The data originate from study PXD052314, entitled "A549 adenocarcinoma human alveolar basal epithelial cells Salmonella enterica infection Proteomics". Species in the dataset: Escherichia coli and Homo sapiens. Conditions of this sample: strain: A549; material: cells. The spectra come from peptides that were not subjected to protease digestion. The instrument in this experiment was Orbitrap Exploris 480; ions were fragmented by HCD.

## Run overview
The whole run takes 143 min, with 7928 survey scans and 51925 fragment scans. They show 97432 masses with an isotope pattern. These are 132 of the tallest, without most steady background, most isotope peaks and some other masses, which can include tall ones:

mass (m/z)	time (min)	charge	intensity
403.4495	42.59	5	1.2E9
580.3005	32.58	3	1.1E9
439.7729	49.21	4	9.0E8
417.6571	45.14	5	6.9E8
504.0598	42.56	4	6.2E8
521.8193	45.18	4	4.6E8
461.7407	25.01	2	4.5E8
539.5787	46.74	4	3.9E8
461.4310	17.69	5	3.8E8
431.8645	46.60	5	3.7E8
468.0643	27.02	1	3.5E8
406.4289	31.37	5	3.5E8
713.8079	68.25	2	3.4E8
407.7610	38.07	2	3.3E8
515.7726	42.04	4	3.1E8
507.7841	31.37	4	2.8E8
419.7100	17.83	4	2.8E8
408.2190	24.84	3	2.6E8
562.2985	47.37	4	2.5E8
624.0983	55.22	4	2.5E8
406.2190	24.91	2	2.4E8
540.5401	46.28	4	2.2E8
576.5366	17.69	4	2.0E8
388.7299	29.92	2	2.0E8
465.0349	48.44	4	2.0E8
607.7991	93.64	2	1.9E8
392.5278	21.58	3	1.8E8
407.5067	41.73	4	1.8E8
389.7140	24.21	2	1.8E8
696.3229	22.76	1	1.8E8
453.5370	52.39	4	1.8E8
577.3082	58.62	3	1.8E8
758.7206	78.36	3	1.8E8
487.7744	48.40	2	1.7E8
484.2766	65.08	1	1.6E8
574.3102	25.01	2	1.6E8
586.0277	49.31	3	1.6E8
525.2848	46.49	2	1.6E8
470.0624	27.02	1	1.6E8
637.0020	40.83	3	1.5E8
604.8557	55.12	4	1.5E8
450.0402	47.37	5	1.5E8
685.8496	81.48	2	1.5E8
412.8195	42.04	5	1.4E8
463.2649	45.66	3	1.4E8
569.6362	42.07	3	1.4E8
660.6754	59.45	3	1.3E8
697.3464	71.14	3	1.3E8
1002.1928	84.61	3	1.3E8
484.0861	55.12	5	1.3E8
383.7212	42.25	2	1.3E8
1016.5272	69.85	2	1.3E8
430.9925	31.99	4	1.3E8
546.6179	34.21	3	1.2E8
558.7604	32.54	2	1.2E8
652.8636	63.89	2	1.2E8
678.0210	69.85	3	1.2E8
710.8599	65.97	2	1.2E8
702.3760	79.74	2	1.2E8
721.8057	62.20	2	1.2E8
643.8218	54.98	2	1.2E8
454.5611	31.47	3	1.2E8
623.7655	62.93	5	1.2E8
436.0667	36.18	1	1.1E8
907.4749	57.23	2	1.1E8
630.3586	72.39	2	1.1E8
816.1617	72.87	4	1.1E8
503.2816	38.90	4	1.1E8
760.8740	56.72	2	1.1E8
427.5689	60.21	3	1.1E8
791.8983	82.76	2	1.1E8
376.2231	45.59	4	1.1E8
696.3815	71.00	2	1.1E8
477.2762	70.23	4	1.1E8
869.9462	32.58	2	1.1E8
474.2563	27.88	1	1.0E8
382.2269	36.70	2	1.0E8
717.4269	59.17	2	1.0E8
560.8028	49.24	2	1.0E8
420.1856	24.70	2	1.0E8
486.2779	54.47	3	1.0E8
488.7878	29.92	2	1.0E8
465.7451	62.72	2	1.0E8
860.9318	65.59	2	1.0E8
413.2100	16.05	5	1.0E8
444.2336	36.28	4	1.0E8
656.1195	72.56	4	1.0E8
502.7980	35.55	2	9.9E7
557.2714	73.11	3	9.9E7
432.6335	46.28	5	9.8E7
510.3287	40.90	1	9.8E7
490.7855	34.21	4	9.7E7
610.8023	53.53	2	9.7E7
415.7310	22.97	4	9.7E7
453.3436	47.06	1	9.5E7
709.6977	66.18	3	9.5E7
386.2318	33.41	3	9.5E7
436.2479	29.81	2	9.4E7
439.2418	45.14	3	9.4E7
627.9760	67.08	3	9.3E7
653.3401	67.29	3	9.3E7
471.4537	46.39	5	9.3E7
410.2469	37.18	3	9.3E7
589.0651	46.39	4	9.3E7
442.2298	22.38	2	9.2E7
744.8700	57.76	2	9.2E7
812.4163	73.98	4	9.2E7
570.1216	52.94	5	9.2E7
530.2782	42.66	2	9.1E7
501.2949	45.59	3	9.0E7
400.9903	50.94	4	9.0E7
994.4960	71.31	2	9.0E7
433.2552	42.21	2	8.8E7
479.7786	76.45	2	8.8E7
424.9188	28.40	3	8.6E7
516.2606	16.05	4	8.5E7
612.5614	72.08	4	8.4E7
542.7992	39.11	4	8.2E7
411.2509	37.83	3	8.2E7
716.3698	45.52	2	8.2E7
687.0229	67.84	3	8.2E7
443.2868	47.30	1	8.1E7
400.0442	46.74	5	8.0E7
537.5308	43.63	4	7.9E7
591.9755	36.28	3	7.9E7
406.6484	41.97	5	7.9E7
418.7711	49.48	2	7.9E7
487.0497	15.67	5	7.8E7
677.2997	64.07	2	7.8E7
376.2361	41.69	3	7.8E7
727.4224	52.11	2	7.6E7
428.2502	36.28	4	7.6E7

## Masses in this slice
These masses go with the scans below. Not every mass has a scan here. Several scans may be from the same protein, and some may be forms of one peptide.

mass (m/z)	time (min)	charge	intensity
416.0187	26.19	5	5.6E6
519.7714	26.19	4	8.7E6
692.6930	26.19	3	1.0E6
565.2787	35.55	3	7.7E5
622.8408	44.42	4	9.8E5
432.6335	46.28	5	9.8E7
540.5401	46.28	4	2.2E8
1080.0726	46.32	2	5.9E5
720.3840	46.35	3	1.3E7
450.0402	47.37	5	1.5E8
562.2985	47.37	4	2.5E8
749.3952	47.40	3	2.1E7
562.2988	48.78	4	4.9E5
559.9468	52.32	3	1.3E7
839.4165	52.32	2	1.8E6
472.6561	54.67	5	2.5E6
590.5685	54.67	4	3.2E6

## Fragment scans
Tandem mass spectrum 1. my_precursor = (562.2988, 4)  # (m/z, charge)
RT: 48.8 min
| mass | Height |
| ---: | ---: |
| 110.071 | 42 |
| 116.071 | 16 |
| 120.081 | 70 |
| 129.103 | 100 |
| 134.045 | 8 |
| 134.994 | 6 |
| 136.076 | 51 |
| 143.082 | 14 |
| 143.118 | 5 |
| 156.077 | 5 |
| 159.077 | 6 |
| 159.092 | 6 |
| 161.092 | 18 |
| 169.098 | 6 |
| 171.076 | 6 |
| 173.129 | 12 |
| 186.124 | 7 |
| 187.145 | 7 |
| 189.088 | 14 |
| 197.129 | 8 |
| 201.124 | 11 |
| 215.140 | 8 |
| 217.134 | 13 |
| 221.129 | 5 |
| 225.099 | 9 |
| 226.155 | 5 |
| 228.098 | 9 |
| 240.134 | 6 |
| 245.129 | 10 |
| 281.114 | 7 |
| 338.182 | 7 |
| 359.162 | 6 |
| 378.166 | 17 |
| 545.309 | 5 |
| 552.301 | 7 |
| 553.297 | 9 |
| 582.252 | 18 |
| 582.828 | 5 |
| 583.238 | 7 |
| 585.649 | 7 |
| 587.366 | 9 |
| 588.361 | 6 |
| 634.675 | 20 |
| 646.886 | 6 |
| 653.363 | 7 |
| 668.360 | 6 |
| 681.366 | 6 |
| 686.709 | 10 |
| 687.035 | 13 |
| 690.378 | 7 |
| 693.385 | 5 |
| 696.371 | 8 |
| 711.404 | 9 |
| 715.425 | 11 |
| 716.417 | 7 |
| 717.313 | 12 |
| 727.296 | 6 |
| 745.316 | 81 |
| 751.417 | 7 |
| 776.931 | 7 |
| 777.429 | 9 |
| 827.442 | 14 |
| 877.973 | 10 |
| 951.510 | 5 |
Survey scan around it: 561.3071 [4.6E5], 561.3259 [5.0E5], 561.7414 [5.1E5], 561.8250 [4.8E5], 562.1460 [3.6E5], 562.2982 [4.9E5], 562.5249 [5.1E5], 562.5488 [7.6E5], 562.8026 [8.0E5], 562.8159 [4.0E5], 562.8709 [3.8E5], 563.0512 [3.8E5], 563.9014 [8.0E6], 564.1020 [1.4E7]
Annotated peaks:
120.081  immonium F
110.071  immonium H
634.675  y18+++
161.092  a2
827.442  y16++
189.088  b2
715.425  y7
877.973  y17++
686.709  y20+++
711.404  y14++
587.366  y6
777.429  y15++ 13C
228.098  b3-H2O
585.649  y17+++
776.931  y15++
171.076  b2-H2O
646.886  y13++
582.828  y12++
951.510  y18++
Sequence: STGVFTTMEKAGAHLQGGAKRV - good, 90%
Protein: Glyceraldehyde-3-phosphate dehydrogenase (GAPDH, P04406)

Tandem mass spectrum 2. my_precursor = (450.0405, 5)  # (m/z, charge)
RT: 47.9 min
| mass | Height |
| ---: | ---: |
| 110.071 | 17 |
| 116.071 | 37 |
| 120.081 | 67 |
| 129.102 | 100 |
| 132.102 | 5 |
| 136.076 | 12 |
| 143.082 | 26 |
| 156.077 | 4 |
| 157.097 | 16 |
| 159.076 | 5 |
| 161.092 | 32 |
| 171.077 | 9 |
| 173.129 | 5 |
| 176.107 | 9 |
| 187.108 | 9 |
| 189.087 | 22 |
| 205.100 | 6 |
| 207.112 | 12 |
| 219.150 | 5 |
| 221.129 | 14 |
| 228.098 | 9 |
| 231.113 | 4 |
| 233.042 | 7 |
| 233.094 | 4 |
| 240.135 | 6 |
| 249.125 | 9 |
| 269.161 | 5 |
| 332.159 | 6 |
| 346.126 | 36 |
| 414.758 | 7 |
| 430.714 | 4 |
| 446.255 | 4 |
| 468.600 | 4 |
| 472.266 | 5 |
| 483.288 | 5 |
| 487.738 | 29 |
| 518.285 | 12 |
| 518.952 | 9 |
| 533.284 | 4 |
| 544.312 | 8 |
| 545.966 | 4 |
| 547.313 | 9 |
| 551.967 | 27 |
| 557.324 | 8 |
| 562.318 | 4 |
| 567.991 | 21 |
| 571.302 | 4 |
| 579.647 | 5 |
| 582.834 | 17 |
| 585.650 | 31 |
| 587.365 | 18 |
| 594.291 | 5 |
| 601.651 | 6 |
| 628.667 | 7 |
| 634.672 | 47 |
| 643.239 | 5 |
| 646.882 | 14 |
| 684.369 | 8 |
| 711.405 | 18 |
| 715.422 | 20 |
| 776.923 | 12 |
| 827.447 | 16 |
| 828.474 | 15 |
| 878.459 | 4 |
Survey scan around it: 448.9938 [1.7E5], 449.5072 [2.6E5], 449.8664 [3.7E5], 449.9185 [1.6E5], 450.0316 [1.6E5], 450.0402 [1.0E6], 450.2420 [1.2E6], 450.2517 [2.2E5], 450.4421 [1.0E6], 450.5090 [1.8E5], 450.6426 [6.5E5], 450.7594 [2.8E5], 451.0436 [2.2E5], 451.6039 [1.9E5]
Same neutral mass as scan 1, at another charge. The peaks in common include that scan's y7, y12++, y13++, y14++, y15++, y16++, y17+++ and y18+++.
Annotated peaks:
129.102  int GV-CO
120.081  immonium F
634.672  y18+++
161.092  a2
585.650  y17+++
551.967  y16+++
189.087  b2
715.422  y7
711.405  y14++
587.365  y6
582.834  y12++
110.071  immonium H
827.447  y16++
157.097  int GV
646.882  y13++
221.129  int FT-CO
518.285  y15+++
776.923  y15++
171.077  b2-H2O
228.098  b3-H2O
547.313  y11++
249.125  int FT
414.758  y8++
205.100  int TM-CO
159.076  int TG
483.288  y9++
231.113  int FT-H2O
233.094  int TM
Sequence: STGVFTTMEKAGAHLQGGAKRV - firm, 99%
Protein: Glyceraldehyde-3-phosphate dehydrogenase (GAPDH, P04406)

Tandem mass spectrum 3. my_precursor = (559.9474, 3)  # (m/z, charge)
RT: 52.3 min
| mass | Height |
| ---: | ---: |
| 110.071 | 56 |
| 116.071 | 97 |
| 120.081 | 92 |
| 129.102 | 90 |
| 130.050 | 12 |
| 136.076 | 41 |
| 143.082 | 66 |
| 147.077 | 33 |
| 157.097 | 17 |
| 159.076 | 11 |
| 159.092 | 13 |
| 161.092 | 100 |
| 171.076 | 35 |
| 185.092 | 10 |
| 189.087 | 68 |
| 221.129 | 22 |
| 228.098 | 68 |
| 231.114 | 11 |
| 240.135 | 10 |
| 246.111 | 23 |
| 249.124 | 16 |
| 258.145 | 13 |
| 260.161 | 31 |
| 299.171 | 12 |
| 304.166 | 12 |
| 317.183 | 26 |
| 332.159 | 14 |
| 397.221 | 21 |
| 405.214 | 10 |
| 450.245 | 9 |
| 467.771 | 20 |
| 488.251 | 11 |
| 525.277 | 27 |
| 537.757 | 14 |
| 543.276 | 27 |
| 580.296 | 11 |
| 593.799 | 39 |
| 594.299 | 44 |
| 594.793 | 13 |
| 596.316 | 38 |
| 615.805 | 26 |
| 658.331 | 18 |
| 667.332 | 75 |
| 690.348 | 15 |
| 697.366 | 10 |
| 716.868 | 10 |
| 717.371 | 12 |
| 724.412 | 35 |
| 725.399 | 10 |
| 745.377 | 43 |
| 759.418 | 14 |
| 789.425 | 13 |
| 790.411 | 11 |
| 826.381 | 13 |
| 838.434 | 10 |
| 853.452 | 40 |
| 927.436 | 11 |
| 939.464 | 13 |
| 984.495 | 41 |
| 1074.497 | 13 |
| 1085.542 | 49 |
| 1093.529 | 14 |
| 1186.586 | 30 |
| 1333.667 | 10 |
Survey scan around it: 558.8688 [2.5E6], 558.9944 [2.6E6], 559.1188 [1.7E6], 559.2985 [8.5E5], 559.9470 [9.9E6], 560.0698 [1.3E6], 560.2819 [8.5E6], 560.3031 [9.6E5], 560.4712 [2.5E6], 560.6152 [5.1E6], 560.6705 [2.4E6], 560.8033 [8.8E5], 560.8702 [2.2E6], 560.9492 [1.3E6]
Against scan 1, the neutral mass is about 568.35 Da lighter. The peaks in common include scan 1's b2. Shifted by that mass, divided by the ion's charge: scan 1's y7 to 147.077 (y1 here), y16++ to 543.276 (y10++ here), y17++ to 593.799 (y11++ here), y18++ to 667.332 (y12++ here).
Annotated peaks:
161.092  a2
120.081  immonium F
129.102  int GV-CO
667.332  y12++
189.087  b2
228.098  b3-H2O
110.071  immonium H
1085.542  y10
594.299  y11++ 13C
745.377  y14++
984.495  y9
853.452  y8
593.799  y11++
596.316  y6
171.076  b2-H2O
724.412  y7
147.077  y1
260.161  y2
1186.586  y11
543.276  y10++
525.277  y5
246.111  b3
221.129  int FT-CO
397.221  y3
658.331  y12-H2O++
157.097  int GV
249.124  int FT
258.145  int EK
304.166  int GVF
130.050  y1-NH3
717.371  y13++ 13C
159.076  int TG
231.114  int FT-H2O
1333.667  y12
240.135  int EK-H2O
405.214  int TGVF
716.868  y13++
450.245  y4-H2O
Sequence: STGVFTTMEKAGAHLQ - firm, 99%
Protein: Glyceraldehyde-3-phosphate dehydrogenase (GAPDH, P04406)

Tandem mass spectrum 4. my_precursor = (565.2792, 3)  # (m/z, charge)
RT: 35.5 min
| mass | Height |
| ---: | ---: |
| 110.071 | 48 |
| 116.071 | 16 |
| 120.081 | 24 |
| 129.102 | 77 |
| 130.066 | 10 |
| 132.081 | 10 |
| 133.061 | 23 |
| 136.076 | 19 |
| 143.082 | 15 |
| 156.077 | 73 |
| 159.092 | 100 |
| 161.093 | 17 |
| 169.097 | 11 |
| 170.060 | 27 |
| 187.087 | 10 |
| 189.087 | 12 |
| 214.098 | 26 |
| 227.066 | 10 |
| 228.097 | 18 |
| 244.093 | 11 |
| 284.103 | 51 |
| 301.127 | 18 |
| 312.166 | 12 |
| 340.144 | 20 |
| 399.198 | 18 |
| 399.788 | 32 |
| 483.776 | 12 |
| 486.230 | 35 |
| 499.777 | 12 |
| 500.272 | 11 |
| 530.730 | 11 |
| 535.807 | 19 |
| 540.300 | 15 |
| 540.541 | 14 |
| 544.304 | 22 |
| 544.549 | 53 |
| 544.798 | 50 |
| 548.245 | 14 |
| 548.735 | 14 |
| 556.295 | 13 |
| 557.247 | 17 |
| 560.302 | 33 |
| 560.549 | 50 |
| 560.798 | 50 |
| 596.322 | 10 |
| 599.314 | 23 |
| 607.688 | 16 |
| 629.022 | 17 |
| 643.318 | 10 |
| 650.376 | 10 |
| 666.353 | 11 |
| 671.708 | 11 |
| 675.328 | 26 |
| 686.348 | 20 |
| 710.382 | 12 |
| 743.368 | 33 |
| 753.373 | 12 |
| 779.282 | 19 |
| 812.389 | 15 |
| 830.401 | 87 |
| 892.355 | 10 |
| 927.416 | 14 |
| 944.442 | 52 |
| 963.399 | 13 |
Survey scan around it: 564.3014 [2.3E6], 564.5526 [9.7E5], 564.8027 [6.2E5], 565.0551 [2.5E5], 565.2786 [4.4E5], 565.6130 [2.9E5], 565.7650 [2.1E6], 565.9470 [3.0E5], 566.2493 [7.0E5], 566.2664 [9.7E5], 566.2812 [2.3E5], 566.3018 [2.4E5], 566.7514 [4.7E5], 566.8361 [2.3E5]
Against scan 3, this peptide measures about 16.00 Da heavier. The peaks in common include that scan's b2 and y6. Moved by the same mass, divided by the ion's charge: that scan's y12++ to 675.328, y14++ to 753.373.
Annotated peaks:
110.071  immonium H
675.328  y12++
120.081  immonium F
228.097  b3-H2O
161.093  a2
753.373  y14++
189.087  b2
596.322  y6
Sequence: STGVFTTM[Oxidation]EKAGAHLQ - tentative, 60%
Protein: Glyceraldehyde-3-phosphate dehydrogenase (GAPDH, P04406), if the peptide is right

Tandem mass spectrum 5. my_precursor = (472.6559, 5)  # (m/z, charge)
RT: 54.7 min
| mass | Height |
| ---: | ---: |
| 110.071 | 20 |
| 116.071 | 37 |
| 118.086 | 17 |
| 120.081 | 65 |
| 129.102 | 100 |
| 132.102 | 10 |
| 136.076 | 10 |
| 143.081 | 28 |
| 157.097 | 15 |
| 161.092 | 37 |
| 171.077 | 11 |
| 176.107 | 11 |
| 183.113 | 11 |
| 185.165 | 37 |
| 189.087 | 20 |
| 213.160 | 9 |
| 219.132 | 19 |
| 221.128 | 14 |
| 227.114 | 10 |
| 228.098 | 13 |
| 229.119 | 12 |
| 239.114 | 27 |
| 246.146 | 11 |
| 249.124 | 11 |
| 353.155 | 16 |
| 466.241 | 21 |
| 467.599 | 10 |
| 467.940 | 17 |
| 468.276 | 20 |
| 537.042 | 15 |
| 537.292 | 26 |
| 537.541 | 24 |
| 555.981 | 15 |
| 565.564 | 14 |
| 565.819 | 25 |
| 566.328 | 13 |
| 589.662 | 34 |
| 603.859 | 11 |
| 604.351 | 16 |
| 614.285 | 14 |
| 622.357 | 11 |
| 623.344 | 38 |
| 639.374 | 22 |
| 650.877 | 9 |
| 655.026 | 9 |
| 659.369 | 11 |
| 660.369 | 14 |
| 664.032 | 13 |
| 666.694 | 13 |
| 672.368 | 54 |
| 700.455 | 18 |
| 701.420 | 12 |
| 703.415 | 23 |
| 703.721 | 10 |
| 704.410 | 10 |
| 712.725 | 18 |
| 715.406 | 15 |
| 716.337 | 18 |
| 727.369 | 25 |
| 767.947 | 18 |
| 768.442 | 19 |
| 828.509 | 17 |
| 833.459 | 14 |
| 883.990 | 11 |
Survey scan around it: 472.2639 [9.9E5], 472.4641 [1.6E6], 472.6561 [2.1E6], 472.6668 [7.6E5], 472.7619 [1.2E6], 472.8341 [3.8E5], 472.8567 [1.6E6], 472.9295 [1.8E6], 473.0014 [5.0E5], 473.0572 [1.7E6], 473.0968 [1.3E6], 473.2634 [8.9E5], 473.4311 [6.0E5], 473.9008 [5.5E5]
Compared with scan 2, the neutral mass is about 113.08 Da heavier. Shared peaks include scan 2's b2. Shifted by that mass, divided by the ion's charge: that scan's y6 to 700.455 (y7 here), y7 to 828.509 (y8 here), y11++ to 603.859 (y12++ here), y12++ to 639.374 (y13++ here), y13++ to 703.415 (y14++ here).
Annotated peaks:
120.081  immonium F
672.368  y19+++
623.344  y18+++
161.092  a2
589.662  y17+++
703.415  y14++
639.374  y13++
189.087  b2
110.071  immonium H
768.442  y15++ 13C
767.947  y15++
700.455  y7
828.509  y8
555.981  y16+++
833.459  y16++
228.098  b3-H2O
171.077  b2-H2O
883.990  y17++
603.859  y12++
132.102  y1
213.160  y2-H2O
Sequence: STGVFTTMEKAGAHLQGGAKRVI - firm, 99%
Protein: Glyceraldehyde-3-phosphate dehydrogenase (GAPDH, P04406)

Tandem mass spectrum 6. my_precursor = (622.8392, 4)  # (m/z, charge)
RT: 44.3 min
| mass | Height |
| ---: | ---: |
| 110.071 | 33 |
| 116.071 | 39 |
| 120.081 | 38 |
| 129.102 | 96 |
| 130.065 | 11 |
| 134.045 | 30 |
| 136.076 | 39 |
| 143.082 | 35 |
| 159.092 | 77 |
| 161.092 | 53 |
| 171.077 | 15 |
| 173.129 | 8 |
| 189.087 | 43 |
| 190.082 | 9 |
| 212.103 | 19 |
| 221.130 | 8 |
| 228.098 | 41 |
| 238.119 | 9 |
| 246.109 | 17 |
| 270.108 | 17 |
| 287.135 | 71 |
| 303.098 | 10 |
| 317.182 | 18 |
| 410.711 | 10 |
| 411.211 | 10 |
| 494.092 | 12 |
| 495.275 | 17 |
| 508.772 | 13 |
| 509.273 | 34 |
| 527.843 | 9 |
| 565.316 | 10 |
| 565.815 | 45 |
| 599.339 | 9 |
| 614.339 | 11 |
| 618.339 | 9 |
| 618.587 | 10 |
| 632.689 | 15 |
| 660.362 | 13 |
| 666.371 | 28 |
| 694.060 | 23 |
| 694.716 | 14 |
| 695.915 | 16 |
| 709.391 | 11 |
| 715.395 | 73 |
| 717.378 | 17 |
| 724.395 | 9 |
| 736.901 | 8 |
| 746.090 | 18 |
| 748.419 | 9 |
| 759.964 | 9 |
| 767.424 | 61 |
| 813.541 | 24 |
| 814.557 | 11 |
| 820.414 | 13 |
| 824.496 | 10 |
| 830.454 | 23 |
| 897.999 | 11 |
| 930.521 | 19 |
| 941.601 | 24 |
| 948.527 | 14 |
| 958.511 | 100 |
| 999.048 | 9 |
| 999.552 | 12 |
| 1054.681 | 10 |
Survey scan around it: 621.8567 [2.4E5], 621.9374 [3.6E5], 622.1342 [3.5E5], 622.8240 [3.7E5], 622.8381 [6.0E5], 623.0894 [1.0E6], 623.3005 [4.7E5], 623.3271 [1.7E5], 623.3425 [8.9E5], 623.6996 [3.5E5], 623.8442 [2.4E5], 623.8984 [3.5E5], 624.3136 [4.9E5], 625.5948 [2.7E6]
Relative to scan 5, the neutral mass is about 129.08 Da heavier. The peaks in common include scan 5's b2. Moved by the same mass, divided by the ion's charge: scan 5's y16++ to 897.999 (y17++ here), y17++ to 948.527 (y18++ here), y17+++ to 632.689 (y18+++ here), y18+++ to 666.371 (y19+++ here), y19+++ to 715.395 (y20+++ here).
Annotated peaks:
715.395  y20+++
767.424  y22+++
161.092  a2
189.087  b2
228.098  b3-H2O
120.081  immonium F
110.071  immonium H
666.371  y19+++
813.541  y8
941.601  y9
246.109  b3
695.915  y14++
171.077  b2-H2O
632.689  y18+++
948.527  y18++
999.552  y19++ 13C
897.999  y17++
824.496  y16++
618.587  p-NH3++++
1054.681  y10
748.419  y21+++
618.339  p-H2O++++
527.843  y10++
759.964  y15++
999.048  y19++
Sequence: STGVFTTM[Oxidation]EKAGAHLQGGAKRVII - firm, 99%
Protein: Glyceraldehyde-3-phosphate dehydrogenase (GAPDH, P04406)

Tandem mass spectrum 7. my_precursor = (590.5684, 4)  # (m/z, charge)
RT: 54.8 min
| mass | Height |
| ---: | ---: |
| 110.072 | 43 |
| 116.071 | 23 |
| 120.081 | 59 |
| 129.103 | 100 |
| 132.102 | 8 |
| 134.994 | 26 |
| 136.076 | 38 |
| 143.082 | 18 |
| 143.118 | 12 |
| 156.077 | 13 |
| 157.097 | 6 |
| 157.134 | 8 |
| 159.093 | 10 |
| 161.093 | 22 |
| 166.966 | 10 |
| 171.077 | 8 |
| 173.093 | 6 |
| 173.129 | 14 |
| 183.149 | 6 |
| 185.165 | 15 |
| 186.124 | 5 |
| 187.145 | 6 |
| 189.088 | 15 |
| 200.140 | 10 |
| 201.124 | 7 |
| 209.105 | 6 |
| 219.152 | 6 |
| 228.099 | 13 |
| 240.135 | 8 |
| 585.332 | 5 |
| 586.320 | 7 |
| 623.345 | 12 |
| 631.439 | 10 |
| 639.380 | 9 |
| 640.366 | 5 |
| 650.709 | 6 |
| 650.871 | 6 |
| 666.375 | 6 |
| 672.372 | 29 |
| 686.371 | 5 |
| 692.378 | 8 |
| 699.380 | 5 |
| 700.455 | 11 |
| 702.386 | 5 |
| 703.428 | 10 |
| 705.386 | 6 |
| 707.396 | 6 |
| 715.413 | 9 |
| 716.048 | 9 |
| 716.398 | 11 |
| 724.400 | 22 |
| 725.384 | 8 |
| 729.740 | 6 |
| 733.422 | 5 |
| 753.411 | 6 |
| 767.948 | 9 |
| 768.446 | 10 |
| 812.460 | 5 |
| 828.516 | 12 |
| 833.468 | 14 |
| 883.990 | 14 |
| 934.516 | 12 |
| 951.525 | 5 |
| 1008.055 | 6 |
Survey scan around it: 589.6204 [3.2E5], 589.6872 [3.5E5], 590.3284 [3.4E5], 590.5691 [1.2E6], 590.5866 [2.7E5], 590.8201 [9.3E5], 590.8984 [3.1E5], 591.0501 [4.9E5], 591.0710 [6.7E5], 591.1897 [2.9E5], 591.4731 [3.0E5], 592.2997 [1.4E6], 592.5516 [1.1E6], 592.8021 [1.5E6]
The same neutral mass as scan 5, at another charge and at about the same time. Recurring here: that scan's y8, y13++, y14++, y15++, y16++, y17++, y18+++ and y19+++.
Annotated peaks:
129.103  int GV-CO
120.081  immonium F
110.072  immonium H
672.372  y19+++
724.400  y21+++
161.093  a2
189.088  b2
883.990  y17++
833.468  y16++
228.099  b3-H2O
828.516  y8
623.345  y18+++
934.516  y18++
700.455  y7
703.428  y14++
200.140  int KA
768.446  y15++ 13C
639.380  y13++
767.948  y15++
171.077  b2-H2O
132.102  y1
586.320  p-NH3++++
705.386  y20+++
1008.055  y19++
157.097  int GV
209.105  int AH
Sequence: STGVFTTMEKAGAHLQGGAKRVI - firm, 99%
Protein: Glyceraldehyde-3-phosphate dehydrogenase (GAPDH, P04406)

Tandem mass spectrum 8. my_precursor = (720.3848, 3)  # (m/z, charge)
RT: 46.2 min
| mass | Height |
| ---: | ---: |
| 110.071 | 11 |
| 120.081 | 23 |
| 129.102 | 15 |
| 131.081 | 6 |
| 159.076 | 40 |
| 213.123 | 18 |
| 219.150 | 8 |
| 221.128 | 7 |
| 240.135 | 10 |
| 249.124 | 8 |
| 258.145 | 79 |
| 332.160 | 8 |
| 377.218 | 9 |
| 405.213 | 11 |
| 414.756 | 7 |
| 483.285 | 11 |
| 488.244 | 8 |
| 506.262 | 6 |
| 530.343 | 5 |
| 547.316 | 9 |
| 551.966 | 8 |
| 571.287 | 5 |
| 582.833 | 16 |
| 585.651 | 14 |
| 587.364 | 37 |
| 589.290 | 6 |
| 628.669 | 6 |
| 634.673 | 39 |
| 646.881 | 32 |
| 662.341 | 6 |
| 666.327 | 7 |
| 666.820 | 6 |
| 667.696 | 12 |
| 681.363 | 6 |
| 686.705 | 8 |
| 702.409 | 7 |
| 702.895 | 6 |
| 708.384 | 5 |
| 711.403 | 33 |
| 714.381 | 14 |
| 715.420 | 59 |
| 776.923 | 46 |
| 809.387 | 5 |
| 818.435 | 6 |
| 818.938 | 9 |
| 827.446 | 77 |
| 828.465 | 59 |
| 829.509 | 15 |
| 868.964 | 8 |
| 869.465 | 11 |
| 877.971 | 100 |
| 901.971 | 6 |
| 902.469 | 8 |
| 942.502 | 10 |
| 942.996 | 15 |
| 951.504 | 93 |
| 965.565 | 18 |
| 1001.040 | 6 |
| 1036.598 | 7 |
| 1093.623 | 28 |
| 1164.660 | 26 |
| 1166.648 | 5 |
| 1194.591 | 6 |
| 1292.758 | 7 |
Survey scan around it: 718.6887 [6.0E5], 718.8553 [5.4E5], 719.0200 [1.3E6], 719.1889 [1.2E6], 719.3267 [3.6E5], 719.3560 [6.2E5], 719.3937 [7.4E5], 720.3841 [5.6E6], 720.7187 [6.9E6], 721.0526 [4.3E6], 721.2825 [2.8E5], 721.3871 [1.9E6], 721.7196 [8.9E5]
Compared with scan 1, the neutral mass is about 87.03 Da lighter. The peaks in common include scan 1's y13++, y14++, y15++, y16++, y17++, y18++, y18+++ and y20+++.
Annotated peaks:
877.971  y17++
951.504  y18++
258.145  b3
827.446  y16++
715.420  y7
776.923  y15++
159.076  b2
634.673  y18+++
587.364  y6
711.403  y14++
646.881  y13++
1093.623  y11
1164.660  y12
120.081  immonium F
965.565  y9
582.833  y12++
942.996  y18-NH3++
714.381  p-H2O+++
667.696  y19+++
110.071  immonium H
405.213  b4
869.465  y17-NH3++
483.285  y9++
240.135  b3-H2O
942.502  y18-H2O++
377.218  a4
547.316  y11++
818.938  y16-NH3++
868.964  y17-H2O++
686.705  y20+++
249.124  int FT
221.128  int FT-CO
1292.758  y13
1036.598  y10
414.756  y8++
666.327  b13++
1001.040  y19++
506.262  b5
131.081  a2
1194.591  b12
702.895  y14-NH3++
818.435  y16-H2O++
530.343  y5
Sequence: TGVFTTMEKAGAHLQGGAKRV - firm, 99%
Protein: Glyceraldehyde-3-phosphate dehydrogenase (GAPDH, P04406)

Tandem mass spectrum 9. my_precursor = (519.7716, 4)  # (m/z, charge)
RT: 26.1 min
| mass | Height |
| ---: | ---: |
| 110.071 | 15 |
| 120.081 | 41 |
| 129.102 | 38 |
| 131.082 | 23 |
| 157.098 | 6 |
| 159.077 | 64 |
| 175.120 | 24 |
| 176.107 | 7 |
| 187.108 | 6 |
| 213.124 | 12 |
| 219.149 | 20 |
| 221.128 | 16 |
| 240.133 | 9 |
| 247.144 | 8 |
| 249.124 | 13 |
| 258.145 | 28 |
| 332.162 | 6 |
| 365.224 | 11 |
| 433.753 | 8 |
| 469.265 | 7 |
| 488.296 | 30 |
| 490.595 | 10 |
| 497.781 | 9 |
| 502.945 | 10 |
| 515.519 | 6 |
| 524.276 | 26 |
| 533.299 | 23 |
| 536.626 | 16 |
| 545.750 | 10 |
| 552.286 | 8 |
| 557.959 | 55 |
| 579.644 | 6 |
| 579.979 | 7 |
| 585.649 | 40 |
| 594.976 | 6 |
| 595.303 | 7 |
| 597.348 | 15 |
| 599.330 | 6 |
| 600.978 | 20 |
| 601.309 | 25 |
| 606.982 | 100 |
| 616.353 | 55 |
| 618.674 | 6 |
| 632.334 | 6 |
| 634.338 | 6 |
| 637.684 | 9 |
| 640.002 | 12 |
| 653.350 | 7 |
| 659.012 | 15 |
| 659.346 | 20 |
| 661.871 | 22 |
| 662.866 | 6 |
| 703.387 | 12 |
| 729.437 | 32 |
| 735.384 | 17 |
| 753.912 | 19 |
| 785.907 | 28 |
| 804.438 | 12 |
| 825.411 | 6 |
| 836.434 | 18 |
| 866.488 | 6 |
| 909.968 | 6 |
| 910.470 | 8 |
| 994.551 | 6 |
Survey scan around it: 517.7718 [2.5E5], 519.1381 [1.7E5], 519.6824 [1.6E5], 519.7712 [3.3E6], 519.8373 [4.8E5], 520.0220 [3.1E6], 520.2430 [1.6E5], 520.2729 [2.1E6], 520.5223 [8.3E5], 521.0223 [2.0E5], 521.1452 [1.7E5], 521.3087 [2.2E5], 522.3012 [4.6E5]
Relative to scan 8, the neutral mass is about 83.08 Da lighter. Shared peaks include scan 8's b2 and b3. Shifted by that mass, divided by the ion's charge: that scan's y15++ to 735.384 (y14++ here), y16++ to 785.907 (y15++ here), y17++ to 836.434 (y16++ here), y18++ to 909.968 (y17++ here), y18+++ to 606.982 (y17+++ here).
Annotated peaks:
606.982  y17+++
159.077  b2
557.959  y16+++
616.353  y6
120.081  immonium F
129.102  int GV-CO
729.437  y7
488.296  y5
258.145  b3
785.907  y15++
524.276  y15+++
175.120  y1
131.082  a2
533.299  y11++
661.871  y13++
659.346  y19+++ 13C
219.149  int VF-CO
753.912  y15-CH4SO++
836.434  y16++
735.384  y14++
221.128  int FT-CO
110.071  immonium H
597.348  y12++
659.012  y19+++
249.124  int FT
640.002  y18+++
804.438  y16-CH4SO++
703.387  y14-CH4SO++
365.224  y7++
490.595  y14+++
240.133  b3-H2O
497.781  y10++
433.753  y8++
910.470  y17++ 13C
247.144  int VF
469.265  y9++
653.350  y13-NH3++
866.488  y8
157.098  int GV
994.551  y10
909.968  y17++
515.519  p-NH3++++
599.330  y6-NH3
Sequence: TGVFTTM[Oxidation]EKAGAHLQGGAKR - firm, 99%
Protein: Glyceraldehyde-3-phosphate dehydrogenase (GAPDH, P04406)

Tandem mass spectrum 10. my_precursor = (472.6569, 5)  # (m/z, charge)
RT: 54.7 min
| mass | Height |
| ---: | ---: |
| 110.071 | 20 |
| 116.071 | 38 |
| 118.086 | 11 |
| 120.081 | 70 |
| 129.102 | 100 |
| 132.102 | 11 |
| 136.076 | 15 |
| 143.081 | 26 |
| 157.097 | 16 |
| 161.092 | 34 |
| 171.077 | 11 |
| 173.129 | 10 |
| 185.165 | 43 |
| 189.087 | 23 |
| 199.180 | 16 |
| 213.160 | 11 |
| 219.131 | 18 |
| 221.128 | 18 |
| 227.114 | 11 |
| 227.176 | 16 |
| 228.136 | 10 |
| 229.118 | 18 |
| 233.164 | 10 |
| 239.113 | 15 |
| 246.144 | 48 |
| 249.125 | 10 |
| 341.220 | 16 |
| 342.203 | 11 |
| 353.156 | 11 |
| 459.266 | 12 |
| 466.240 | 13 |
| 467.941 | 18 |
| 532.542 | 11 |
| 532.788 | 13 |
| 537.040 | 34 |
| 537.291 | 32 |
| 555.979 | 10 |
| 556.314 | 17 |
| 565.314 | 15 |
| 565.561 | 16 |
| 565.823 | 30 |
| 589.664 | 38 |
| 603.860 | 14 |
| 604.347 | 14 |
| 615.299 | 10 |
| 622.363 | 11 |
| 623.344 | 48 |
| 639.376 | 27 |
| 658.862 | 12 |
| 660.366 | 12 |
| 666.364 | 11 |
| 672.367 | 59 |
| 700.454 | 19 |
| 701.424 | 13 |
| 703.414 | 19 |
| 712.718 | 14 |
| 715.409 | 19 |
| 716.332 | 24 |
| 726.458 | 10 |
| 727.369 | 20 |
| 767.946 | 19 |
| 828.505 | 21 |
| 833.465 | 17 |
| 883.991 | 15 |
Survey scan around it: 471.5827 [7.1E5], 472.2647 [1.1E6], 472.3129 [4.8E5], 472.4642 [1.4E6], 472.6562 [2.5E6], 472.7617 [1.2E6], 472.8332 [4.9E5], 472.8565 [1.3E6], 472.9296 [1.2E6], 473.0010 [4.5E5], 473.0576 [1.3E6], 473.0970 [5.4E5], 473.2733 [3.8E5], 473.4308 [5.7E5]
The same neutral mass as scan 7, at another charge and at about the same time. The peaks in common include that scan's y1, y8, y13++, y15++, y16++, y17++, y18+++ and y19+++.
Annotated peaks:
120.081  immonium F
672.367  y19+++
623.344  y18+++
589.664  y17+++
161.092  a2
639.376  y13++
189.087  b2
828.505  y8
110.071  immonium H
767.946  y15++
833.465  y16++
556.314  y16+++ 13C
883.991  y17++
603.860  y12++
213.160  y2-H2O
171.077  b2-H2O
132.102  y1
555.979  y16+++
Sequence: STGVFTTMEKAGAHLQGGAKRVI - firm, 99%
Protein: Glyceraldehyde-3-phosphate dehydrogenase (GAPDH, P04406)

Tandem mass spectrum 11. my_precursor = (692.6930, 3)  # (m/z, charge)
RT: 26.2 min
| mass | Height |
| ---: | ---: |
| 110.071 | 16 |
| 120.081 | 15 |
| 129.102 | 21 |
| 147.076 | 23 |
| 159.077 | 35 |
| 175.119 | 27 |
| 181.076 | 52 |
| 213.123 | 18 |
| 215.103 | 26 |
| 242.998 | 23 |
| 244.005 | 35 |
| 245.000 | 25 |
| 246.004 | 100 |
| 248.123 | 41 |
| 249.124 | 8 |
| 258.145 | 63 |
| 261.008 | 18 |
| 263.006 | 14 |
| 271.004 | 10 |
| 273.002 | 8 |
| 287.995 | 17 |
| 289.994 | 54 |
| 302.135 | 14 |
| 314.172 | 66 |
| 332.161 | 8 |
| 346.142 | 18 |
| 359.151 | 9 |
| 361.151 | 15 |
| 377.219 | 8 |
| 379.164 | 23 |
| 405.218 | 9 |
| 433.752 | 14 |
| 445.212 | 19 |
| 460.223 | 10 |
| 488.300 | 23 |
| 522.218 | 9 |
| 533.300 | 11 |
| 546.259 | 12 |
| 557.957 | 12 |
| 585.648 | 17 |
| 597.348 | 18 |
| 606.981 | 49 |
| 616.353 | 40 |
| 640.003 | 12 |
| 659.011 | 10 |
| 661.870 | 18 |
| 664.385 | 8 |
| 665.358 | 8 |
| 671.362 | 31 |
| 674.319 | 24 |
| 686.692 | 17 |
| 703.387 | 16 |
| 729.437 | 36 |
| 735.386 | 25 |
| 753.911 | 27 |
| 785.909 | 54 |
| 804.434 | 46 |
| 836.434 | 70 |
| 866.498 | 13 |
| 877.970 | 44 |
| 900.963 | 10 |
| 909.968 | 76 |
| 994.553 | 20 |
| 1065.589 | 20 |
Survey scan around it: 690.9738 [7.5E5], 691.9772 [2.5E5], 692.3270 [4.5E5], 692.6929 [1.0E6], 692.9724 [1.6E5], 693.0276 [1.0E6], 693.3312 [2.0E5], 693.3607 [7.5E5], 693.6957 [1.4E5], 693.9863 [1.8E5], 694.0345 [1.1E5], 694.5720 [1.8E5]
The same neutral mass as scan 9, in a different charge state and at about the same time. Shared peaks include scan 9's y13++, y14++, y15++, y16++, y17++, y17+++, y18+++ and y19+++.
Annotated peaks:
909.968  y17++
836.434  y16++
258.145  b3
785.909  y15++
606.981  y17+++
804.434  y16-CH4SO++
877.970  y17-CH4SO++
616.353  y6
729.437  y7
159.077  b2
671.362  p-CH4SO+++
753.911  y15-CH4SO++
175.119  y1
735.386  y14++
674.319  b13++
994.553  y10
1065.589  y11
661.870  y13++
597.348  y12++
686.692  p-H2O+++
703.387  y14-CH4SO++
110.071  immonium H
120.081  immonium F
433.752  y8++
866.498  y8
640.003  y18+++
533.300  y11++
659.011  y19+++
900.963  y17-H2O++
405.218  b4
377.219  a4
Sequence: TGVFTTM[Oxidation]EKAGAHLQGGAKR - firm, 99%
Protein: Glyceraldehyde-3-phosphate dehydrogenase (GAPDH, P04406)

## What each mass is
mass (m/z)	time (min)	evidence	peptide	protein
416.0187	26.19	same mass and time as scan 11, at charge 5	TGVFTTM[Oxidation]EKAGAHLQGGAKR	GAPDH
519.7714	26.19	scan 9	TGVFTTM[Oxidation]EKAGAHLQGGAKR	GAPDH
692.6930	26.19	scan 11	TGVFTTM[Oxidation]EKAGAHLQGGAKR	GAPDH
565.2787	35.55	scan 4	STGVFTTM[Oxidation]EKAGAHLQ (uncertain)	GAPDH, if the peptide is right
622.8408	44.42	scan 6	STGVFTTM[Oxidation]EKAGAHLQGGAKRVII	GAPDH
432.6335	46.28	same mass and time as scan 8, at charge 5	TGVFTTMEKAGAHLQGGAKRV	GAPDH
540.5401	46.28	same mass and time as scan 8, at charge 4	TGVFTTMEKAGAHLQGGAKRV	GAPDH
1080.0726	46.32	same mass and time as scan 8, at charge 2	TGVFTTMEKAGAHLQGGAKRV	GAPDH
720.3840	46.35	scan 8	TGVFTTMEKAGAHLQGGAKRV	GAPDH
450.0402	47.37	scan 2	STGVFTTMEKAGAHLQGGAKRV	GAPDH
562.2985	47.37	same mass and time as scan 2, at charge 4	STGVFTTMEKAGAHLQGGAKRV	GAPDH
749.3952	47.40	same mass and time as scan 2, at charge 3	STGVFTTMEKAGAHLQGGAKRV	GAPDH
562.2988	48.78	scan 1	STGVFTTMEKAGAHLQGGAKRV	GAPDH
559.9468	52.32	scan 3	STGVFTTMEKAGAHLQ	GAPDH
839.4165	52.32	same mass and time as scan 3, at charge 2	STGVFTTMEKAGAHLQ	GAPDH
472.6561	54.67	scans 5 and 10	STGVFTTMEKAGAHLQGGAKRVI	GAPDH
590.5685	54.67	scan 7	STGVFTTMEKAGAHLQGGAKRVI	GAPDH

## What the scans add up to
- Scans 1, 2, 3, 5, 6, 7, 8, 9, 10 and 11: 6 peptides of Glyceraldehyde-3-phosphate dehydrogenase (GAPDH, P04406). These scans cover residues 98-121 of its 335 residues. Scan 4 may belong here too.